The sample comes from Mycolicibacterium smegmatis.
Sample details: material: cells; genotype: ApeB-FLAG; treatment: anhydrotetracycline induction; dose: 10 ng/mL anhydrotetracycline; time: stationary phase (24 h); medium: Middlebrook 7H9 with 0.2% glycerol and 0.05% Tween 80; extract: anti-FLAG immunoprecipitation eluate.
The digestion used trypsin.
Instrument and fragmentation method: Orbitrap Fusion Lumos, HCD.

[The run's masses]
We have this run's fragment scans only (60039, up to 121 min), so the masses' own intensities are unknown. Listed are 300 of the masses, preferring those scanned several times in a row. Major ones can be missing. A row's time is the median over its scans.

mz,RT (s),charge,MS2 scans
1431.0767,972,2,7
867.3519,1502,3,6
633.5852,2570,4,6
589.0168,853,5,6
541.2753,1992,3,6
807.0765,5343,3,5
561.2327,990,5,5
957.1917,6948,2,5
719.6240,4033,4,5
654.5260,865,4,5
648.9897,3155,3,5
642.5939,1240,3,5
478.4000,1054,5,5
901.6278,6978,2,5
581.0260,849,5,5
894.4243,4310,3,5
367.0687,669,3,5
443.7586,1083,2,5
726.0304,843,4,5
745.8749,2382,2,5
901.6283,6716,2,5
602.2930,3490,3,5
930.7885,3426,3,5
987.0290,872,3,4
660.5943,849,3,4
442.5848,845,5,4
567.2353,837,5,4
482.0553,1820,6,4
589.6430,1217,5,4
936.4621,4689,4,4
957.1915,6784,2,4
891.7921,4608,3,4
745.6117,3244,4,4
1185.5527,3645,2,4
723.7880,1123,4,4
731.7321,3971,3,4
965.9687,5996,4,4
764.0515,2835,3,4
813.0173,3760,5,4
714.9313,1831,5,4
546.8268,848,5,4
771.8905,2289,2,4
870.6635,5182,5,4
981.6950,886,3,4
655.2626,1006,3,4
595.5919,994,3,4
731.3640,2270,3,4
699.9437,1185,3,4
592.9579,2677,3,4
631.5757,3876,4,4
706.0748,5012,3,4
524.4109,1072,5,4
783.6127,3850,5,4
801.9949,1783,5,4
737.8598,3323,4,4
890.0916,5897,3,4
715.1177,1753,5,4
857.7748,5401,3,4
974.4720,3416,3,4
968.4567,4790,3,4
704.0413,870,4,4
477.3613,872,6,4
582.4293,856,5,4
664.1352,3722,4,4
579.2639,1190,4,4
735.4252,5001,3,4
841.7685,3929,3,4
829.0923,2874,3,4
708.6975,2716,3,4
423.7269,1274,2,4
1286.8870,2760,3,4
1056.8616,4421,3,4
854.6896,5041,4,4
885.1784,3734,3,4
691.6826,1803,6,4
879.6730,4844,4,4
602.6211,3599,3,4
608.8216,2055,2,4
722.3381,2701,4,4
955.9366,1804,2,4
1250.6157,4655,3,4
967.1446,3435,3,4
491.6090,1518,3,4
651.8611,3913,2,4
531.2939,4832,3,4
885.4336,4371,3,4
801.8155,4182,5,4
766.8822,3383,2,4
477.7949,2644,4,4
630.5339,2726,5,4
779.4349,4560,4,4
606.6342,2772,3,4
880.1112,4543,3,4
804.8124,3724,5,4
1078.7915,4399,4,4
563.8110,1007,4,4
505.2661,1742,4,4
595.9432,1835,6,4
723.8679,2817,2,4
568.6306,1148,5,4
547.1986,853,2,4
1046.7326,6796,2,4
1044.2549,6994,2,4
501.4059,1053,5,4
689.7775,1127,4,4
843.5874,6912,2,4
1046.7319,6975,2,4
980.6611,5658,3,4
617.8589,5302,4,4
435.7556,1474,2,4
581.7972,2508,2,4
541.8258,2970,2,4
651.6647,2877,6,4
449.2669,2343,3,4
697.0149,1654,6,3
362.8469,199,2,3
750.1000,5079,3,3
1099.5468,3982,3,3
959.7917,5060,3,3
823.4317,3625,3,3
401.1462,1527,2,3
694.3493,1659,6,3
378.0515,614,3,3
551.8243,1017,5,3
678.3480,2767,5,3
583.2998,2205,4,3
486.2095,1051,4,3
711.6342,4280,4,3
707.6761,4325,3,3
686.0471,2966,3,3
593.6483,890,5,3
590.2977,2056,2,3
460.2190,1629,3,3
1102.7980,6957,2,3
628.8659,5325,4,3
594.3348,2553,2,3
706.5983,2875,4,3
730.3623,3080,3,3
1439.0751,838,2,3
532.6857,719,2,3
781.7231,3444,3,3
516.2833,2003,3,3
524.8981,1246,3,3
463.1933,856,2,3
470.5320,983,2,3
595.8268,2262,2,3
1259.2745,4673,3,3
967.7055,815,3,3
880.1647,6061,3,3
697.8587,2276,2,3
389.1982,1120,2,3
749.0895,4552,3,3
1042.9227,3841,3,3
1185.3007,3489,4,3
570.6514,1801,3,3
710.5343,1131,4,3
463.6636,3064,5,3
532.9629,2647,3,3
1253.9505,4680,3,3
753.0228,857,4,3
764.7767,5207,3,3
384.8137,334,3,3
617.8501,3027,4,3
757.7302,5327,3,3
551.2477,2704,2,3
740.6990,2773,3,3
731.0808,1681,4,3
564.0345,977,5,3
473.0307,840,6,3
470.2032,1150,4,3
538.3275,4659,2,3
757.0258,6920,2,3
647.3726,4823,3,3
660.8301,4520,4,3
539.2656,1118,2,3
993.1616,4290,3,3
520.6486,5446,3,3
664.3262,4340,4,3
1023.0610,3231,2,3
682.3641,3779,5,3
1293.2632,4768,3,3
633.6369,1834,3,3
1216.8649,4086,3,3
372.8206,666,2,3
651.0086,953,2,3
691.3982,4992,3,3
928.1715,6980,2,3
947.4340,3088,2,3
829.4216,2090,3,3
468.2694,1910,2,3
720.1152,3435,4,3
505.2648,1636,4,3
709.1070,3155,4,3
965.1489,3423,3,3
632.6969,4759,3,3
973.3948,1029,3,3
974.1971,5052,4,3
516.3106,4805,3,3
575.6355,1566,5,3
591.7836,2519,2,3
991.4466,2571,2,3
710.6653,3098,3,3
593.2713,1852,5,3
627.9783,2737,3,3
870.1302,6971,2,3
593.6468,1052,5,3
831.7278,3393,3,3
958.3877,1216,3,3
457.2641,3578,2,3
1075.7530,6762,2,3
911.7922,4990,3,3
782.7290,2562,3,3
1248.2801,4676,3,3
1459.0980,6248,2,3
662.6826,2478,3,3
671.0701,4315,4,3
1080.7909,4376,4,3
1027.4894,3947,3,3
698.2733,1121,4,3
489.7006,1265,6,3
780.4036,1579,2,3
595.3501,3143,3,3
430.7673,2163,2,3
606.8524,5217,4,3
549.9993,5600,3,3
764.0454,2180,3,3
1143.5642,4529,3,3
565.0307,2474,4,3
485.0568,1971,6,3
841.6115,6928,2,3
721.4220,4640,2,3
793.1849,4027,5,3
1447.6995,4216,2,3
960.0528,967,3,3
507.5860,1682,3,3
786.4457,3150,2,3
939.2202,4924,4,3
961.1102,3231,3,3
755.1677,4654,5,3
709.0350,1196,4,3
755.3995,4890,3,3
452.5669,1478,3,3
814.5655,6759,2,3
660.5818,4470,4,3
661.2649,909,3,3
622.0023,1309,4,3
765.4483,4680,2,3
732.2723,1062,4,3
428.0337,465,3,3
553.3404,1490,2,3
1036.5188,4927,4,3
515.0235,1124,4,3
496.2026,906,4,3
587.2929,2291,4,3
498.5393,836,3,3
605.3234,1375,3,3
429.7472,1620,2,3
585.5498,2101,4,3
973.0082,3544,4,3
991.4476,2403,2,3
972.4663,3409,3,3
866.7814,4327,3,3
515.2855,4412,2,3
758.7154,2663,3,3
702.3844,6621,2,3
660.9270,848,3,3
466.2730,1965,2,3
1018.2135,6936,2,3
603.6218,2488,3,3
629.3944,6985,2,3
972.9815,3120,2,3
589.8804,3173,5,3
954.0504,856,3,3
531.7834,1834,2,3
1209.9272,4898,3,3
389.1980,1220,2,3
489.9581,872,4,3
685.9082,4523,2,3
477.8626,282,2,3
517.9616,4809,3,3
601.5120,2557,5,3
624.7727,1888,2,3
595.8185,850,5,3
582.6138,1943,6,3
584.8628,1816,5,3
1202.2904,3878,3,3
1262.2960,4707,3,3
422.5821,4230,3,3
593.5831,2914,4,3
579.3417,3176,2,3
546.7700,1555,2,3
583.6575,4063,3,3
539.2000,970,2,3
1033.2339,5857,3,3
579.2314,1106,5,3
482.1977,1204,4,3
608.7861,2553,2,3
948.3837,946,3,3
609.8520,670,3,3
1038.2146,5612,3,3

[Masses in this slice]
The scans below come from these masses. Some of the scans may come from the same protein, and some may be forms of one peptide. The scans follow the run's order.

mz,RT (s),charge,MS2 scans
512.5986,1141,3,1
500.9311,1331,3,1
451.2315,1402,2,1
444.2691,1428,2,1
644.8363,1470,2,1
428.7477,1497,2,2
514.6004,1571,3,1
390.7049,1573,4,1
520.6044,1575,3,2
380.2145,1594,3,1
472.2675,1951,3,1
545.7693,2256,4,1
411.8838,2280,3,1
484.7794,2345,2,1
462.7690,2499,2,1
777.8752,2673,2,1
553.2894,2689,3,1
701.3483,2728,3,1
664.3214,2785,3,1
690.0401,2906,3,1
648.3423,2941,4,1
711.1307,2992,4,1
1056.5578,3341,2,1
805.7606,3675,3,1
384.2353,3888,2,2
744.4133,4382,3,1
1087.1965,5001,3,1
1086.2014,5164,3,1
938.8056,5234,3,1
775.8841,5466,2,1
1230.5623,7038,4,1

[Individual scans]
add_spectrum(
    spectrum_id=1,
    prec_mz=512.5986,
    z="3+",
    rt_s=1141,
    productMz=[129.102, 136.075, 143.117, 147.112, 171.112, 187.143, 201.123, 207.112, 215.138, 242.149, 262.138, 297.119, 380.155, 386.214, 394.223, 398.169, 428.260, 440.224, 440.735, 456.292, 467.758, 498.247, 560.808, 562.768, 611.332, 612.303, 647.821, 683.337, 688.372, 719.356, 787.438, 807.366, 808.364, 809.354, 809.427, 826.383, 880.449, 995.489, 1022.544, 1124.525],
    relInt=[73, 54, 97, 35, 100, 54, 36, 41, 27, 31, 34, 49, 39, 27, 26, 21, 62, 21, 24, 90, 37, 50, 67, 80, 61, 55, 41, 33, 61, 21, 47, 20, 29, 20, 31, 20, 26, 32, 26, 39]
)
Leading candidate: VAAAVEDASEHPIAR (very high, 99%)
Protein: Cation-transporting P-type ATPase B (MSMEG_5014, A0R277)
Interpreted peaks:
| m/z | ion |
|---|---|
| 143.117 | a2+ |
| 171.112 | b2+ |
| 242.149 | b3+ |
| 440.735 | y8++ |
| 456.292 | y4+ |
| 498.247 | y9++ |
| 562.768 | y10++ |
| 612.303 | y11++ |
| 647.821 | y12++ |
| 683.337 | y13++ |
| 809.427 | y7+ |
| 995.489 | y9+ |
| 1124.525 | y10+ |

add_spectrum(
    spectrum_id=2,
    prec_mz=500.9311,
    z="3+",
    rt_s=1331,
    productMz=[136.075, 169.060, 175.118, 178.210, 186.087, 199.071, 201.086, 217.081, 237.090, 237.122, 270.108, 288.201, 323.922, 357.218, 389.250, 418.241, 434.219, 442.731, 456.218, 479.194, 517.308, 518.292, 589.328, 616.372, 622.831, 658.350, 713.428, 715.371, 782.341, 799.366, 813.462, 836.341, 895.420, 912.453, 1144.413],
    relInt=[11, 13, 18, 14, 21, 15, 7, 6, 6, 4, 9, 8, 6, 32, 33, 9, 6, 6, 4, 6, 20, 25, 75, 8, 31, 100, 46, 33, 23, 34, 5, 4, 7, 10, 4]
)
Leading candidate: ANAERAEGIAETIR (very high, 99%)
Protein: Short-chain dehydrogenase/reductase SDR (MSMEI_0515, I7G1Z1)
Interpreted peaks:
| m/z | ion |
|---|---|
| 169.060 | b2-NH3+ |
| 175.118 | y1+ |
| 186.087 | b2+ |
| 201.086 | int AE |
| 288.201 | y2+ |
| 389.250 | y3+ |
| 518.292 | y4+ |
| 589.328 | y5+ |
| 622.831 | y11++ |
| 658.350 | y12++ |
| 715.371 | y13++ |
| 782.341 | b8-NH3+ |
| 799.366 | b8+ |
| 895.420 | b9-NH3+ |
| 912.453 | b9+ |
Likely interfering peptide: DTAPVVSGVR (2+, m/z 500.77): b2+ 217.081, y4+ 418.241, y5+ 517.308, y6+ 616.372, y7+ 713.428

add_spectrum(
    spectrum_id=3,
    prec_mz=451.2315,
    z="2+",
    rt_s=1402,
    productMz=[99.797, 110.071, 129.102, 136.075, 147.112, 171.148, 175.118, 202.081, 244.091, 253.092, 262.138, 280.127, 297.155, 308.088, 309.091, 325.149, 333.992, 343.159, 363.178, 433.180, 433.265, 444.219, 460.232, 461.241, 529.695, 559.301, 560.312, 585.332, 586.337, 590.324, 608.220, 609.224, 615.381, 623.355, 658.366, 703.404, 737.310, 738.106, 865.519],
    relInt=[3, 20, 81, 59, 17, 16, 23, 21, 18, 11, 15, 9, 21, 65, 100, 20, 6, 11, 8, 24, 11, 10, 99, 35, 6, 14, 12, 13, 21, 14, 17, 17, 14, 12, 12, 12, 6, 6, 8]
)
Leading candidate: ENVVPGMR (very high, 99%)
Protein: Amino acid permease (MSMEG_0781, A0QQJ8)
Interpreted peaks:
| m/z | ion |
|---|---|
| 175.118 | y1+ |
| 244.091 | b2+ |
| 325.149 | b3-H2O+ |
| 343.159 | b3+ |
| 363.178 | y3+ |
| 460.232 | y4+ |
| 559.301 | y5+ |
| 658.366 | y6+ |

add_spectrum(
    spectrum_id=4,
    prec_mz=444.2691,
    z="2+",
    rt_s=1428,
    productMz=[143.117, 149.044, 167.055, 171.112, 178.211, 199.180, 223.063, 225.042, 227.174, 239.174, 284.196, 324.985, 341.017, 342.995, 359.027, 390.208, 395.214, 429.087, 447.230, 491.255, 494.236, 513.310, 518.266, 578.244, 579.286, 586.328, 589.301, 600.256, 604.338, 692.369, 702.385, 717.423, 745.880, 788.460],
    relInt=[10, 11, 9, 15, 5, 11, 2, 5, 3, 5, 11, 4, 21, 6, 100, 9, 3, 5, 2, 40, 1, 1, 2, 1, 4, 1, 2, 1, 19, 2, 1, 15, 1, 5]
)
Leading candidate: VALITGASR (very high, 99%)
Protein: Short-chain dehydrogenase/reductase SDR (MSMEI_0515, I7G1Z1)
Interpreted peaks:
| m/z | ion |
|---|---|
| 143.117 | a2+ |
| 171.112 | b2+ |
| 284.196 | b3+ |
| 390.208 | y4+ |
| 491.255 | y5+ |
| 586.328 | y6-H2O+ |
| 604.338 | y6+ |
| 717.423 | y7+ |
| 788.460 | y8+ |

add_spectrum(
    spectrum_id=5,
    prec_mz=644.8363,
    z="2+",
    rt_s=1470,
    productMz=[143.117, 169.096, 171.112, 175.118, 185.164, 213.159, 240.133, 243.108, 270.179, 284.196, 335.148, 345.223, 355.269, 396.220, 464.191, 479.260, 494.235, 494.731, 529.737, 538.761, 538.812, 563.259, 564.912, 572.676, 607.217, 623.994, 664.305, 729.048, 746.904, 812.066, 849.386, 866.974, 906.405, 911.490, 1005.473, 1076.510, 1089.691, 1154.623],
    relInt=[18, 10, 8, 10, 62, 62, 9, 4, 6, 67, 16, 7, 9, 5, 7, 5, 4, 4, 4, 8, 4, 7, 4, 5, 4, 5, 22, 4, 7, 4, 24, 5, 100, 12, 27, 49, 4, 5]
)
Leading candidate: VIAVGGQTVEC(+57.02)R (very high, 99%)
Protein: Signal peptidase I (lepB, I7FJA4)
Interpreted peaks:
| m/z | ion |
|---|---|
| 143.117 | int AV-CO |
| 171.112 | int AV |
| 175.118 | y1+ |
| 185.164 | a2+ |
| 213.159 | b2+ |
| 243.108 | int GGQ |
| 284.196 | b3+ |
| 335.148 | y2+ |
| 464.191 | y3+ |
| 494.235 | y9-H2O++ |
| 494.731 | y9-NH3++ |
| 538.761 | y10++ |
| 563.259 | y4+ |
| 664.305 | y5+ |
| 849.386 | y7+ |
| 906.405 | y8+ |
| 1005.473 | y9+ |
| 1076.510 | y10+ |

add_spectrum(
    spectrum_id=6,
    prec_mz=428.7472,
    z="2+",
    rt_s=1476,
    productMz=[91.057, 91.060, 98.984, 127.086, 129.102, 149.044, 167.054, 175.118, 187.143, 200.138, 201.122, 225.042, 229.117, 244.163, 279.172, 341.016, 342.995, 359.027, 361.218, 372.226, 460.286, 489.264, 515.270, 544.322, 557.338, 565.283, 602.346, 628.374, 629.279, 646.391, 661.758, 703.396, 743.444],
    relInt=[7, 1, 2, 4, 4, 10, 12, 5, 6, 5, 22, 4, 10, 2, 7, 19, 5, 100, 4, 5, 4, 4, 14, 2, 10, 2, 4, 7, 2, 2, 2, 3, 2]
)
Leading candidate: DIAPVVSR (very high, 99%)
Protein: Spore protein YkvP/CgeB glycosyl transferase-like domain-containing protein (MSMEI_5810, I7FTP4)
Interpreted peaks:
| m/z | ion |
|---|---|
| 175.118 | y1+ |
| 201.122 | a2+ |
| 229.117 | b2+ |
| 279.172 | y5++ |
| 361.218 | y3+ |
| 460.286 | y4+ |
| 557.338 | y5+ |
| 628.374 | y6+ |

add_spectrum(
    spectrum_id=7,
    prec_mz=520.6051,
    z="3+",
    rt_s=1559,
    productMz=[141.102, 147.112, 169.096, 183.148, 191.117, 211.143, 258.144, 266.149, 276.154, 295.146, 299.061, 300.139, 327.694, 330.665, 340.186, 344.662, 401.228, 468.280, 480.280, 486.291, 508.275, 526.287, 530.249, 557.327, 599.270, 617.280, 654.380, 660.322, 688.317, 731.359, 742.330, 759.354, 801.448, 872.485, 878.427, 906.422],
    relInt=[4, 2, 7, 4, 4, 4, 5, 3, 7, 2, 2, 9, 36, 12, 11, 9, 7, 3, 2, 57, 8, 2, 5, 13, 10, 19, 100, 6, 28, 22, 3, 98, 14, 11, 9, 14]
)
Leading candidate: C(+57.02)RVNSAAFPAPIEK (very high, 99%)
Interpreted peaks:
| m/z | ion |
|---|---|
| 141.102 | int PA-CO |
| 147.112 | y1+ |
| 169.096 | int PA |
| 183.148 | int PI-CO |
| 211.143 | int PI |
| 258.144 | y2-H2O+ |
| 266.149 | int PAP |
| 276.154 | y2+ |
| 300.139 | b5-H2O++ |
| 327.694 | y6++ |
| 340.186 | int PIE |
| 344.662 | b6++ |
| 401.228 | y7++ |
| 468.280 | y4-H2O+ |
| 486.291 | y4+ |
| 508.275 | int PAPIE |
| 530.249 | b4+ |
| 557.327 | y5+ |
| 599.270 | b5-H2O+ |
| 617.280 | b5+ |
| 654.380 | y6+ |
| 660.322 | a6+ |
| 688.317 | b6+ |
| 731.359 | a7+ |
| 742.330 | b7-NH3+ |
| 759.354 | b7+ |
| 801.448 | y7+ |
| 872.485 | y8+ |
| 878.427 | a8+ |
| 906.422 | b8+ |

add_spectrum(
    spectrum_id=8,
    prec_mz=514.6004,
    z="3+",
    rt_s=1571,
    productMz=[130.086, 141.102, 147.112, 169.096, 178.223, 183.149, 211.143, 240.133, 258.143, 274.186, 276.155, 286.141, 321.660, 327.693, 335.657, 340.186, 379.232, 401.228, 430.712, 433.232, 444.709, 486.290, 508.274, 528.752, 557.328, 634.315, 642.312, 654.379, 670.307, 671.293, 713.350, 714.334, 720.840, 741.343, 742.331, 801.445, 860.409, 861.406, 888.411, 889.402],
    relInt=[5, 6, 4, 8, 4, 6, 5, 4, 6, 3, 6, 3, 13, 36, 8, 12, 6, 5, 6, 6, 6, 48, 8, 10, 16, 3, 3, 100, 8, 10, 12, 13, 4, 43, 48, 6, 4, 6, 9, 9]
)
Compared with scan 7, this peptide measures about 18.01 Da lighter. The peaks in common include scan 7's y1+, y2+, y4+, y5+, y6+, y6++, y7+ and y7++. Moved by the same mass, divided by the ion's charge: that scan's b6+ to 670.307, b6++ to 335.657, b7+ to 741.343, b8+ to 888.411.
Leading candidate: C(+57.02)RVNS(-18.01)AAFPAPIEK (high, 85%)
Interpreted peaks:
| m/z | ion |
|---|---|
| 130.086 | y1-NH3+ |
| 141.102 | int PA-CO |
| 147.112 | y1+ |
| 169.096 | int PA |
| 183.149 | int PI-CO |
| 211.143 | int PI |
| 258.143 | y2-H2O+ |
| 276.155 | y2+ |
| 327.693 | y6++ |
| 335.657 | b6++ |
| 340.186 | int PIE |
| 379.232 | int PAPI |
| 401.228 | y7++ |
| 444.709 | b8++ |
| 486.290 | y4+ |
| 508.274 | int PAPIE |
| 528.752 | b10++ |
| 557.328 | y5+ |
| 642.312 | a6+ |
| 654.379 | y6+ |
| 670.307 | b6+ |
| 713.350 | a7+ |
| 741.343 | b7+ |
| 801.445 | y7+ |
| 888.411 | b8+ |

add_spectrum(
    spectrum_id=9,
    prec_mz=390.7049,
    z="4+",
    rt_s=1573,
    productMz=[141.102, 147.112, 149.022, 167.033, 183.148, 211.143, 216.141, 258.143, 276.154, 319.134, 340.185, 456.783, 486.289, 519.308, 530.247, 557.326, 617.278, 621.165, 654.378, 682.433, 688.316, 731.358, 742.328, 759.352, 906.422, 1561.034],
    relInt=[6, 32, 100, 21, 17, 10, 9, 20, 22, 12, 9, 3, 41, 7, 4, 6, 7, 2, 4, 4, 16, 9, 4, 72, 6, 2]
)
Same neutral mass as scan 7, at another charge and at about the same time. The peaks in common include scan 7's b6+, b7+, b8+, y1+, y2+, y4+, y5+ and y6+.
Leading candidate: C(+57.02)RVNSAAFPAPIEK (very high, 99%)
Interpreted peaks:
| m/z | ion |
|---|---|
| 147.112 | y1+ |
| 183.148 | int PI-CO |
| 211.143 | int PI |
| 258.143 | y2-H2O+ |
| 276.154 | y2+ |
| 340.185 | int PIE |
| 486.289 | y4+ |
| 530.247 | b4+ |
| 557.326 | y5+ |
| 617.278 | b5+ |
| 654.378 | y6+ |
| 688.316 | b6+ |
| 731.358 | a7+ |
| 742.328 | b7-NH3+ |
| 759.352 | b7+ |
| 906.422 | b8+ |

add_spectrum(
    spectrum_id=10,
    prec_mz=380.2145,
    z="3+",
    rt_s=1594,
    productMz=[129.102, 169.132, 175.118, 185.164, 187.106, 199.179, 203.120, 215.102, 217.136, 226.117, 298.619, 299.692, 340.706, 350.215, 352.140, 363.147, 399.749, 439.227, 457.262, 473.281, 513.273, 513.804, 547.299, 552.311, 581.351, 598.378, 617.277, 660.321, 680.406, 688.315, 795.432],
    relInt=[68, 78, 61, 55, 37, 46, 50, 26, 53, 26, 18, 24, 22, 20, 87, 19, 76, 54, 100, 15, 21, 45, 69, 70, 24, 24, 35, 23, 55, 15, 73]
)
Leading candidate: IMVDKLTYR (very high, 99%)
Protein: Signal peptidase I (lepB, I7FJA4)
Interpreted peaks:
| m/z | ion |
|---|---|
| 175.118 | y1+ |
| 217.136 | a2+ |
| 340.706 | y5++ |
| 439.227 | y3+ |
| 513.273 | y8++ |
| 552.311 | y4+ |
| 680.406 | y5+ |
| 795.432 | y6+ |

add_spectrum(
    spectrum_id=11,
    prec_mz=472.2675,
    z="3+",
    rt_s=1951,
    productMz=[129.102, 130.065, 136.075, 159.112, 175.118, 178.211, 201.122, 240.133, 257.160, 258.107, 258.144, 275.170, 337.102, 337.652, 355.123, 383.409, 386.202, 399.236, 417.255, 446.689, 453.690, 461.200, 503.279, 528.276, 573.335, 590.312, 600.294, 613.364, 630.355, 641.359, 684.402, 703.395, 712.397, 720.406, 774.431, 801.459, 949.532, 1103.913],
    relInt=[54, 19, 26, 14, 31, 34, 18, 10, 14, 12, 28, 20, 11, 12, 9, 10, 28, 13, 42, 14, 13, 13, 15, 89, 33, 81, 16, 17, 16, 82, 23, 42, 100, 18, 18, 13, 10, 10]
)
Leading candidate: RLEELALSVEQK (very high, 99%)
Protein: Spore protein YkvP/CgeB glycosyl transferase-like domain-containing protein (MSMEI_5810, I7FTP4)
Interpreted peaks:
| m/z | ion |
|---|---|
| 129.102 | y1-H2O+ |
| 201.122 | int LS |
| 257.160 | y2-H2O+ |
| 258.107 | int EQ |
| 258.144 | y2-NH3+ |
| 275.170 | y2+ |
| 386.202 | y3-H2O+ |
| 399.236 | b3+ |
| 503.279 | y4+ |
| 528.276 | b4+ |
| 590.312 | y5+ |
| 613.364 | a5+ |
| 641.359 | b5+ |
| 684.402 | a6+ |
| 703.395 | y6+ |
| 712.397 | b6+ |
| 774.431 | y7+ |

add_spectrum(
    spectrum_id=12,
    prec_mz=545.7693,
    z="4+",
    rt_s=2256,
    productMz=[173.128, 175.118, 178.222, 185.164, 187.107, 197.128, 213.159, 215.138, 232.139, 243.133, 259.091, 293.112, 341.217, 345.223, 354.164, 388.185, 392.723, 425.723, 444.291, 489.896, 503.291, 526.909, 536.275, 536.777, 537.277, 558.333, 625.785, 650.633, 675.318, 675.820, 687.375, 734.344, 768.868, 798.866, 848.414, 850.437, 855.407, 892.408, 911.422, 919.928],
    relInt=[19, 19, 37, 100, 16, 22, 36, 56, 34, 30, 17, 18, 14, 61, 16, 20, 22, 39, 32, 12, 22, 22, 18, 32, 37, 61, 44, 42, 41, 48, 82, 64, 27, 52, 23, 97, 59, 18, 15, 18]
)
Leading candidate: LVEELEDAC(+57.02)DKFEVAKER (high, 90%)
Protein: Acyl-acyl-carrier protein desaturase DesA1 (des, I7FL78)
Interpreted peaks:
| m/z | ion |
|---|---|
| 175.118 | y1+ |
| 185.164 | a2+ |
| 213.159 | b2+ |
| 489.896 | y12+++ |
| 503.291 | y4+ |
| 734.344 | y12++ |
| 798.866 | y13++ |
| 855.407 | y14++ |
| 911.422 | y15-NH3++ |
| 919.928 | y15++ |

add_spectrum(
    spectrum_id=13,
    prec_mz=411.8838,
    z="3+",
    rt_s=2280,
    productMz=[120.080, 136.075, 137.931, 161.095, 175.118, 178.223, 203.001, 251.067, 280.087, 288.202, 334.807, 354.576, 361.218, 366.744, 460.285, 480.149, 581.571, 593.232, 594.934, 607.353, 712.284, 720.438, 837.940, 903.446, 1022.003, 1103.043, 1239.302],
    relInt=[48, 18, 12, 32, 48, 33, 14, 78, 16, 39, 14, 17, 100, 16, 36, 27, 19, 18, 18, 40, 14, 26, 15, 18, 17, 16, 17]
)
Leading candidate: NFDHIFVSVR (very high, 98%)
Protein: Spore protein YkvP/CgeB glycosyl transferase-like domain-containing protein (MSMEI_5810, I7FTP4)
Interpreted peaks:
| m/z | ion |
|---|---|
| 120.080 | immonium F |
| 175.118 | y1+ |
| 361.218 | y3+ |
| 460.285 | y4+ |
| 607.353 | y5+ |
| 720.438 | y6+ |

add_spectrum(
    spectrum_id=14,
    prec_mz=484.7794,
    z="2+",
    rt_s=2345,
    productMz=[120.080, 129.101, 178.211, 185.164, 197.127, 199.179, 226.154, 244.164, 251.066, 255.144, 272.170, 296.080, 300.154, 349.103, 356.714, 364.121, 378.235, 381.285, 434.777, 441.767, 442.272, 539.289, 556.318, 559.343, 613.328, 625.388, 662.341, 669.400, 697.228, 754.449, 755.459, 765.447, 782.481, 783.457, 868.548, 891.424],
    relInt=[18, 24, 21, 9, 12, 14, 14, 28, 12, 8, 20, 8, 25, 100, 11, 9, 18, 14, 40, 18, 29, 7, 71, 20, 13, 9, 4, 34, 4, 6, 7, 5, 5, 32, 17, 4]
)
Leading candidate: ADLLNGIPR (very high, 99%)
Protein: Mycobacterium tuberculosis paralogous family 11 (MSMEI_3821, I7GCF0)
Interpreted peaks:
| m/z | ion |
|---|---|
| 255.144 | y2-NH3+ |
| 272.170 | y2+ |
| 300.154 | b3+ |
| 442.272 | y4+ |
| 539.289 | y5-NH3+ |
| 556.318 | y5+ |
| 669.400 | y6+ |
| 782.481 | y7+ |

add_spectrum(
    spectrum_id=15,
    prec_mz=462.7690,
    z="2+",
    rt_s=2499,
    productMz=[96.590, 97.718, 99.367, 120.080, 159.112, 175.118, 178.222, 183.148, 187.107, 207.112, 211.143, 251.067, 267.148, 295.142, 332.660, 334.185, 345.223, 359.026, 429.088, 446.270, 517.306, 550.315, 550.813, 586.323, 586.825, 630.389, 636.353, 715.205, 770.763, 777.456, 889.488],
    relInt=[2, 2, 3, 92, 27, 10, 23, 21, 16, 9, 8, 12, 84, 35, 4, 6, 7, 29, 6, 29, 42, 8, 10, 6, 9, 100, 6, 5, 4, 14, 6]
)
Leading candidate: FFLATAVR (very high, 99%)
Protein: Spore protein YkvP/CgeB glycosyl transferase-like domain-containing protein (MSMEI_5810, I7FTP4)
Interpreted peaks:
| m/z | ion |
|---|---|
| 120.080 | immonium F |
| 175.118 | y1+ |
| 267.148 | a2+ |
| 295.142 | b2+ |
| 345.223 | y3+ |
| 446.270 | y4+ |
| 517.306 | y5+ |
| 630.389 | y6+ |
| 777.456 | y7+ |

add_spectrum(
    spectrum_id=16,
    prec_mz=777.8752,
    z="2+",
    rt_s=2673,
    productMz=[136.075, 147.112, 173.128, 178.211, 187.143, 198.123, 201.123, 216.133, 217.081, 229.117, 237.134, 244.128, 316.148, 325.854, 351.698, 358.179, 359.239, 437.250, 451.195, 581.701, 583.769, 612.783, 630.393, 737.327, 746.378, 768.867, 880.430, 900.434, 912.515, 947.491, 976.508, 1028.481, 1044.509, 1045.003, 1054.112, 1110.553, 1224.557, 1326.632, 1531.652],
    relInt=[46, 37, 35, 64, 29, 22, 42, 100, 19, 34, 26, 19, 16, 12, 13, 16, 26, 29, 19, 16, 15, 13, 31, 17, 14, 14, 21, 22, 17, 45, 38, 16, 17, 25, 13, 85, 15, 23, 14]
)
Leading candidate: no reliable match

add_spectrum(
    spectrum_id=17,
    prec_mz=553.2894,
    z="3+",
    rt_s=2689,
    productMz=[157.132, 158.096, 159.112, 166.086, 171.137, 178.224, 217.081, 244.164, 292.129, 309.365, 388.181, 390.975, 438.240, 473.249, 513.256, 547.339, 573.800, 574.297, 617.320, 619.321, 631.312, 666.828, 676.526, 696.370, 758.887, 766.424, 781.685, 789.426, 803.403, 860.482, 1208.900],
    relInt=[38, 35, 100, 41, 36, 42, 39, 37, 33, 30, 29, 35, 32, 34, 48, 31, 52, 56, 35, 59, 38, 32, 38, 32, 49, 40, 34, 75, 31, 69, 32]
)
Leading candidate: unknown

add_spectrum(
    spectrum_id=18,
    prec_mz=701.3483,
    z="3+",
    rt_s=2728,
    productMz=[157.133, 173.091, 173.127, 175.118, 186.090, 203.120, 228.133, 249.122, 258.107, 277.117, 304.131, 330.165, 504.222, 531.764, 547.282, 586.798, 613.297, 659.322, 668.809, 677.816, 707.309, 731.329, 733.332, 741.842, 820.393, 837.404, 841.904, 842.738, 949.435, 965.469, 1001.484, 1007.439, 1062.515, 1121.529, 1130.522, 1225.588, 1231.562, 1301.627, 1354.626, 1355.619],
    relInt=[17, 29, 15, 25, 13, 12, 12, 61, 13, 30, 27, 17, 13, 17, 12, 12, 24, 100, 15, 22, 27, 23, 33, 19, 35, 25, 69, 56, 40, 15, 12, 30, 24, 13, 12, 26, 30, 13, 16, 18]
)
Leading candidate: TAMVQNLLTEDNLPSYHR (high, 90%)
Protein: Acyl-acyl-carrier protein desaturase DesA1 (des, I7FL78)
Interpreted peaks:
| m/z | ion |
|---|---|
| 173.091 | b2+ |
| 175.118 | y1+ |
| 304.131 | b3+ |
| 330.165 | y5++ |
| 659.322 | y5+ |
| 841.904 | y14-NH3++ |
| 965.469 | y16++ |
| 1130.522 | y9+ |
| 1231.562 | y10+ |
Likely interfering peptide: FESTRQEELSLQEYLELC(+57.02)KEDR (4+, m/z 701.34): b2+ 277.117, y4+ 547.282, y5+ 707.309, y6+ 820.393, y7+ 949.435, b8+ 1007.439, y8+ 1062.515, y9+ 1225.588, y10+ 1354.626

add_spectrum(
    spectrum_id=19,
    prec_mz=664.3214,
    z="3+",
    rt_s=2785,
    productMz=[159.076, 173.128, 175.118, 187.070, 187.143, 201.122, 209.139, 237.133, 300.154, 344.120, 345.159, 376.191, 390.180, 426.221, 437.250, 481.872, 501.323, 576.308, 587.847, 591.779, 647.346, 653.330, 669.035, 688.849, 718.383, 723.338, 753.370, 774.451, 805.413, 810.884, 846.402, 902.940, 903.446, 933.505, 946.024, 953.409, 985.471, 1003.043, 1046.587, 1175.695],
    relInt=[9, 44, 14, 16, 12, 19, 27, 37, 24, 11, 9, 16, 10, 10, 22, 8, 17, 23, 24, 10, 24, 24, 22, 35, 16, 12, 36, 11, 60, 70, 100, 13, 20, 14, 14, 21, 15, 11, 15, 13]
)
Leading candidate: ADIADEASTAAMIDDIGRR (high, 90%)
Protein: Short-chain dehydrogenase/reductase SDR (MSMEI_0515, I7G1Z1)
Interpreted peaks:
| m/z | ion |
|---|---|
| 159.076 | a2+ |
| 175.118 | y1+ |
| 187.070 | b2+ |
| 300.154 | b3+ |
| 501.323 | y4+ |
| 653.330 | y12++ |
| 688.849 | y13++ |
| 753.370 | y14++ |
| 810.884 | y15++ |
| 846.402 | y16++ |
| 902.940 | y17++ |
| 903.446 | y17++ isotope |
Likely interfering peptide: SIVHPSYNSNTLNNDIM(+15.99)LIKLKSAASLNSR (5+, m/z 664.15): b2+ 201.122, y3+ 376.191, b4+ 437.250, y5+ 576.308, y6+ 647.346, y7+ 718.383, y8+ 805.413, y9+ 933.505, b9+ 985.471, y10+ 1046.587

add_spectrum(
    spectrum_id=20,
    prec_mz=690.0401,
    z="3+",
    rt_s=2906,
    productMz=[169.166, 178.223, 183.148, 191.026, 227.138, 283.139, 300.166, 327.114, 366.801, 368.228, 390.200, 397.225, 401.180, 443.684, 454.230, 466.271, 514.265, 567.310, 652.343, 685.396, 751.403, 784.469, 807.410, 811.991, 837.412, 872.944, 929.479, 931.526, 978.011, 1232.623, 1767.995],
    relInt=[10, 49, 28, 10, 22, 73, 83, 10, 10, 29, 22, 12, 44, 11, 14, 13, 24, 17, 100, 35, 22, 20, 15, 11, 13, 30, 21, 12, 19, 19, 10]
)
Leading candidate: IPIDQLGVGDEFVVRPGEK (high, 90%)
Protein: Cation-transporting P-type ATPase B (MSMEG_5014, A0R277)
Interpreted peaks:
| m/z | ion |
|---|---|
| 183.148 | a2+ |
| 454.230 | int PIDQ |
| 466.271 | y8++ |
| 567.310 | b5+ |
| 652.343 | y18+++ |
| 685.396 | y6+ |
| 751.403 | y14++ |
| 784.469 | y7+ |
| 872.944 | y16++ |
| 929.479 | y17++ |
| 931.526 | y8+ |
| 978.011 | y18++ |
| 1232.623 | y11+ |

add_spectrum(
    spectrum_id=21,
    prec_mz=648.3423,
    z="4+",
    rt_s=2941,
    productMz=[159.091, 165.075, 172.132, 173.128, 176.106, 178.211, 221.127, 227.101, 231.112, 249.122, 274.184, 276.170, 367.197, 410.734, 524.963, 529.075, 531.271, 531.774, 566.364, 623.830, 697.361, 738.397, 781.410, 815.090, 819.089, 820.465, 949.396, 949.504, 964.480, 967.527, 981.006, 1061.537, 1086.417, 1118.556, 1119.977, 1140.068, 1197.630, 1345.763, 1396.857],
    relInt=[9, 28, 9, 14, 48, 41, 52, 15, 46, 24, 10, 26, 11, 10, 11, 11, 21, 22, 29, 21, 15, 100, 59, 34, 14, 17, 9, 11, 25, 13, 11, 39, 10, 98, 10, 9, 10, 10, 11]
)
Leading candidate: FTEPRPGDVVVFKGPPSWNIGYK (high, 90%)
Protein: Signal peptidase I (lepB, I7FJA4)
Interpreted peaks:
| m/z | ion |
|---|---|
| 159.091 | immonium W |
| 221.127 | a2+ |
| 227.101 | int EP |
| 231.112 | b2-H2O+ |
| 249.122 | b2+ |
| 276.170 | int FK |
| 367.197 | y3+ |
| 531.271 | y9++ |
| 531.774 | y9++ isotope |
| 623.830 | y11++ |
| 697.361 | y12++ |
| 738.397 | y20+++ |
| 781.410 | y21+++ |
| 815.090 | y22+++ |
| 964.480 | y8+ |
| 1061.537 | y9+ |
| 1118.556 | y10+ |
| 1197.630 | b11+ |

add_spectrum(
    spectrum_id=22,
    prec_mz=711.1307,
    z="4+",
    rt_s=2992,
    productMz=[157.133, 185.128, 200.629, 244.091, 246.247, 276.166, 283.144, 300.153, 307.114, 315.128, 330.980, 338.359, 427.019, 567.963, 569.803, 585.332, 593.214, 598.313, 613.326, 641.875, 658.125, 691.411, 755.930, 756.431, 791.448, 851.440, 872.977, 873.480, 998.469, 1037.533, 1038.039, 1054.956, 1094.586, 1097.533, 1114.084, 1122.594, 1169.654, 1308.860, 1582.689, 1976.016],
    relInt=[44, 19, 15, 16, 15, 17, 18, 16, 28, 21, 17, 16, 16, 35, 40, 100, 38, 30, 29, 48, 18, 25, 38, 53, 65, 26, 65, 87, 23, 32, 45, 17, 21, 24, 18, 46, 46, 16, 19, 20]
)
Leading candidate: AIADQVGIDDVYAEVLPQDKADVIKR (high, 90%)
Protein: Cation-transporting P-type ATPase B (MSMEG_5014, A0R277)
Interpreted peaks:
| m/z | ion |
|---|---|
| 157.133 | a2+ |
| 185.128 | b2+ |
| 244.091 | int DQ |
| 300.153 | int IAD |
| 315.128 | int ADQ |
| 585.332 | y10++ |
| 598.313 | b6+ |
| 641.875 | y11++ |
| 691.411 | y12++ |
| 755.930 | y13++ |
| 756.431 | y13++ isotope |
| 791.448 | y14++ |
| 872.977 | y15++ |
| 873.480 | y15++ isotope |
| 998.469 | b10+ |
| 1037.533 | y18++ |
| 1038.039 | y18++ isotope |
| 1097.533 | b11+ |
| 1114.084 | y20-NH3++ |
| 1122.594 | y20++ |
| 1169.654 | y10+ |

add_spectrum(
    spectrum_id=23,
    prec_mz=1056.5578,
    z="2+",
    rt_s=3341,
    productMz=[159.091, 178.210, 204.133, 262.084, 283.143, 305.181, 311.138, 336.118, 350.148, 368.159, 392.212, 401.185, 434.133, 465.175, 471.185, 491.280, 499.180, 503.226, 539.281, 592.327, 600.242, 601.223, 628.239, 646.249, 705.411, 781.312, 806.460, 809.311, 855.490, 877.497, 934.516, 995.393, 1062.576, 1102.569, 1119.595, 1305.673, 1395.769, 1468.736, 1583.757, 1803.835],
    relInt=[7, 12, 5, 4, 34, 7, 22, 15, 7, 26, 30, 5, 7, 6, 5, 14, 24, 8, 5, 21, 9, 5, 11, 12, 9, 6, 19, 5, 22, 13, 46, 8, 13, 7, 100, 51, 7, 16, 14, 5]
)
Leading candidate: GLLC(+57.02)TGDPTAGTIPVENVIGK (low, 60%)
Protein: Signal peptidase I (lepB, I7FJA4), if the peptide is right
Interpreted peaks:
| m/z | ion |
|---|---|
| 204.133 | y2+ |
| 855.490 | y8+ |
| 1395.769 | y14+ |

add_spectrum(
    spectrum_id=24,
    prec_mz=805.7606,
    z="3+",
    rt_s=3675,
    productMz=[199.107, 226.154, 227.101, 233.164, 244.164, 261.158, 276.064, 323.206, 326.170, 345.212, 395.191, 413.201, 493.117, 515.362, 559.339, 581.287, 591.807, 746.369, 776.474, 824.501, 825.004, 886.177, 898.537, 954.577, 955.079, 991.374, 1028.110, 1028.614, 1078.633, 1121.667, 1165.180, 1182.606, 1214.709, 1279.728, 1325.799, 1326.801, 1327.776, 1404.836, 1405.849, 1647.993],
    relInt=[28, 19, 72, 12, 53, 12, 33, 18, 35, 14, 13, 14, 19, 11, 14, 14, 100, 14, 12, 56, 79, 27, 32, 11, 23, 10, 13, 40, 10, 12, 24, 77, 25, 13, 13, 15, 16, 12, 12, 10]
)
Leading candidate: GVQNALSFIGFVPPDENDLVKR (low, 60%)
Protein: Signal peptidase I (lepB, I7FJA4), if the peptide is right
Interpreted peaks:
| m/z | ion |
|---|---|
| 515.362 | y4+ |
| 591.807 | y10++ |
| 1182.606 | y10+ |

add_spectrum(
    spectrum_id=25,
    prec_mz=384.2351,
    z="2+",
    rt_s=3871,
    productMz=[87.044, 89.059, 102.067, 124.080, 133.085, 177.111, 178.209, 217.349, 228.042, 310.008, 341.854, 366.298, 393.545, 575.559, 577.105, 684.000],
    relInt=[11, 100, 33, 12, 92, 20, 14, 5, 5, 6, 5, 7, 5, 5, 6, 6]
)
Leading candidate: not identified

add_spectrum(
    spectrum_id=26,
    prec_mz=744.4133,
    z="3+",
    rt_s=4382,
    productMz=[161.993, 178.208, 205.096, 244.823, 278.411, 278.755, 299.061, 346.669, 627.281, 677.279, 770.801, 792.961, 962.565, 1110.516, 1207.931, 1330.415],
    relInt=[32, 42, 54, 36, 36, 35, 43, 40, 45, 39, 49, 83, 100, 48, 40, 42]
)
Leading candidate: FGAGAGNAPVEALIGVFDKIGVK selected as M+1 (low, 60%)
Protein: 4-hydroxy-2-oxovalerate aldolase 2 (bphI-2, A0R4S6), if the peptide is right
Interpreted peaks:
| m/z | ion |
|---|---|
| 205.096 | b2+ |
| 792.961 | y15++ |
| 962.565 | y9+ |

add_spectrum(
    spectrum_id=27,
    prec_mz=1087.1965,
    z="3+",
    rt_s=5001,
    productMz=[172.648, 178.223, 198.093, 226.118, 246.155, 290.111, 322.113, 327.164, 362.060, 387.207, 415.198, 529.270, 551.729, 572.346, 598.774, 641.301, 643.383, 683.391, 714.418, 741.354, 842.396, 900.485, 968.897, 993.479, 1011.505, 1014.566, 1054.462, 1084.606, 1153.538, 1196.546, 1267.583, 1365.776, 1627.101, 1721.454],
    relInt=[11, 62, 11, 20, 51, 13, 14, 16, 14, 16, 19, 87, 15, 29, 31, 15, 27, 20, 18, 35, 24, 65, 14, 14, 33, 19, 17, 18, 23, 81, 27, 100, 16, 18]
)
Leading candidate: SGLYEFEDLVGAVDAVDLVAPQETPDPADAR (high, 90%)
Protein: Spore protein YkvP/CgeB glycosyl transferase-like domain-containing protein (MSMEI_5810, I7FTP4)
Interpreted peaks:
| m/z | ion |
|---|---|
| 246.155 | y2+ |
| 529.270 | y5+ |
| 598.774 | y11++ |
| 741.354 | y7+ |
| 842.396 | y8+ |
| 1054.462 | b9+ |
| 1153.538 | b10+ |
| 1196.546 | y11+ |
| 1267.583 | y12+ |

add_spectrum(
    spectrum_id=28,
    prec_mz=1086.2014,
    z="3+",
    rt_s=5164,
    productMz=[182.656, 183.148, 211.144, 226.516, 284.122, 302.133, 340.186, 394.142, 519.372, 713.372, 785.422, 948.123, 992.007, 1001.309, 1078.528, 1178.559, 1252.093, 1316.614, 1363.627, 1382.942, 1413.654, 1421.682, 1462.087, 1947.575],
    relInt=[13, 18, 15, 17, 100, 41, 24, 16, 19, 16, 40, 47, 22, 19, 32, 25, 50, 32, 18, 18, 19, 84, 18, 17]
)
Leading candidate: DSVIPLEFNSGDIADVIAELEEDPERVER (high, 90%)
Protein: Spore protein YkvP/CgeB glycosyl transferase-like domain-containing protein (MSMEI_5810, I7FTP4)
Interpreted peaks:
| m/z | ion |
|---|---|
| 183.148 | int IP-CO |
| 211.144 | int IP |
| 284.122 | b3-H2O+ |
| 302.133 | b3+ |
| 340.186 | int PLE |
| 785.422 | y6+ |
| 992.007 | y17++ |
| 1178.559 | y21++ |
| 1252.093 | y22++ |
| 1316.614 | y23++ |
| 1421.682 | y25++ |

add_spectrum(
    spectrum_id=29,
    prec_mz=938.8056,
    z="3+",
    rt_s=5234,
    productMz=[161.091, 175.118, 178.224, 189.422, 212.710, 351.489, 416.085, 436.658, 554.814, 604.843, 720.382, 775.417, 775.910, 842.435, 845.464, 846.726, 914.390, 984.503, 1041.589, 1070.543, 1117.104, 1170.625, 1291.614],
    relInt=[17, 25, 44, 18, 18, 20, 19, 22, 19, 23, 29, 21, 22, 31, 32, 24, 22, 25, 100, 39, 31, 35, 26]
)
Leading candidate: STDDYTDLQLLHELEPVVETLIDR (high, 90%)
Protein: Acyl-acyl-carrier protein desaturase DesA1 (des, I7FL78)
Interpreted peaks:
| m/z | ion |
|---|---|
| 161.091 | a2+ |
| 175.118 | y1+ |
| 775.417 | y13++ |
| 845.464 | y7+ |
| 1041.589 | y9+ |
| 1117.104 | y19++ |
| 1170.625 | y10+ |

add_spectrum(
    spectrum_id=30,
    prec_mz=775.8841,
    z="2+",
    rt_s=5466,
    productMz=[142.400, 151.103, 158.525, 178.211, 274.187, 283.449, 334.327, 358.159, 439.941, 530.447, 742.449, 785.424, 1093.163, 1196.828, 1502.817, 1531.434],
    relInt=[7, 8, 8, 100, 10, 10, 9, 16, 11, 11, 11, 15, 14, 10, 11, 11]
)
Leading candidate: (+42.01)-SDIFFNPIWDVR (high, 90%)
Protein: 4-hydroxy-2-oxovalerate aldolase 2 (bphI-2, A0R4S6)
Interpreted peaks:
| m/z | ion |
|---|---|
| 274.187 | y2+ |
| 358.159 | b3+ |
| 785.424 | y6+ |

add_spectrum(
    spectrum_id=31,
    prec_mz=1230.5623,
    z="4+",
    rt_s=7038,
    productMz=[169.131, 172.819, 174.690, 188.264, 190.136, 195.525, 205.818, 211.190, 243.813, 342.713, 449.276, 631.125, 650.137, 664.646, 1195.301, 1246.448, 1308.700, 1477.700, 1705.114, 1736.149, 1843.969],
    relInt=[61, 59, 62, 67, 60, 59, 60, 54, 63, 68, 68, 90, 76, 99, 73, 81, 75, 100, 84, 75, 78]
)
Leading candidate: unassigned

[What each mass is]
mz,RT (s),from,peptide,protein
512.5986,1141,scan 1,VAAAVEDASEHPIAR,Cation-transporting P-type ATPase B (A0R277)
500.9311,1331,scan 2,ANAERAEGIAETIR,Short-chain dehydrogenase/reductase SDR (I7G1Z1)
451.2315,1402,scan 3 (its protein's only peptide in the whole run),ENVVPGMR,Amino acid permease (A0QQJ8) (rests on one peptide)
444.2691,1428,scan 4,VALITGASR,Short-chain dehydrogenase/reductase SDR (I7G1Z1)
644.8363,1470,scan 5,VIAVGGQTVEC(+57.02)R,lepB
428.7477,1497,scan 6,DIAPVVSR,Spore protein YkvP/CgeB glycosyl transferase-like domain-containing protein (I7FTP4)
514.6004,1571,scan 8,C(+57.02)RVNS(-18.01)AAFPAPIEK,-
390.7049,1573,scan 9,C(+57.02)RVNSAAFPAPIEK,-
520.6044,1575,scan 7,C(+57.02)RVNSAAFPAPIEK,-
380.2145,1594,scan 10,IMVDKLTYR,lepB
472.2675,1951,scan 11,RLEELALSVEQK,Spore protein YkvP/CgeB glycosyl transferase-like domain-containing protein (I7FTP4)
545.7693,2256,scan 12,LVEELEDAC(+57.02)DKFEVAKER,des
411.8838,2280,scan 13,NFDHIFVSVR,Spore protein YkvP/CgeB glycosyl transferase-like domain-containing protein (I7FTP4)
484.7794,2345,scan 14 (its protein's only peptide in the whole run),ADLLNGIPR,Mycobacterium tuberculosis paralogous family 11 (I7GCF0) (rests on one peptide)
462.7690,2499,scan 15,FFLATAVR,Spore protein YkvP/CgeB glycosyl transferase-like domain-containing protein (I7FTP4)
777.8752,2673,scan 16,no label,-
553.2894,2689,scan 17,no label,-
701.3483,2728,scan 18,TAMVQNLLTEDNLPSYHR,des
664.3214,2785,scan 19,ADIADEASTAAMIDDIGRR,Short-chain dehydrogenase/reductase SDR (I7G1Z1)
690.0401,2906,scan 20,IPIDQLGVGDEFVVRPGEK,Cation-transporting P-type ATPase B (A0R277)
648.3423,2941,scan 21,FTEPRPGDVVVFKGPPSWNIGYK,lepB
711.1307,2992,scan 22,AIADQVGIDDVYAEVLPQDKADVIKR,Cation-transporting P-type ATPase B (A0R277)
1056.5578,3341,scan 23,GLLC(+57.02)TGDPTAGTIPVENVIGK (uncertain),"lepB, if the peptide is right"
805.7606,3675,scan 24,GVQNALSFIGFVPPDENDLVKR (uncertain),"lepB, if the peptide is right"
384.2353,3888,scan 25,no label,-
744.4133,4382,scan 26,FGAGAGNAPVEALIGVFDKIGVK selected as M+1 (uncertain),"bphI-2, if the peptide is right"
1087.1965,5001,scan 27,SGLYEFEDLVGAVDAVDLVAPQETPDPADAR,Spore protein YkvP/CgeB glycosyl transferase-like domain-containing protein (I7FTP4)
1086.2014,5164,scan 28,DSVIPLEFNSGDIADVIAELEEDPERVER,Spore protein YkvP/CgeB glycosyl transferase-like domain-containing protein (I7FTP4)
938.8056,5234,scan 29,STDDYTDLQLLHELEPVVETLIDR,des
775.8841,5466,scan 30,(+42.01)-SDIFFNPIWDVR,bphI-2
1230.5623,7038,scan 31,no label,-

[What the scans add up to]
- Scans 1, 20 and 22: 3 peptides of Cation-transporting P-type ATPase B (MSMEG_5014, A0R277). These scans cover residues 254-272, 468-482 and 601-626 of its 743 residues.
- Scans 2, 4 and 19: 3 peptides of Short-chain dehydrogenase/reductase SDR (MSMEI_0515, I7G1Z1). These scans cover residues 9-17, 40-53 and 64-82 of its 233 residues.
- Scans 5, 10 and 21: 3 peptides of Signal peptidase I (lepB, I7FJA4). These scans cover residues 101-132 and 165-176 of its 292 residues. Scans 23 and 24 may belong here too.
- Scans 6, 11, 13, 15, 27 and 28: 6 peptides of Spore protein YkvP/CgeB glycosyl transferase-like domain-containing protein (MSMEI_5810, I7FTP4). These scans cover residues 30-68, 166-175, 268-275, 320-348 and 388-399 of its 404 residues.
- Scans 12, 18 and 29: 3 peptides of Acyl-acyl-carrier protein desaturase DesA1 (des, I7FL78). These scans cover residues 2-25, 68-85 and 293-310 of its 334 residues.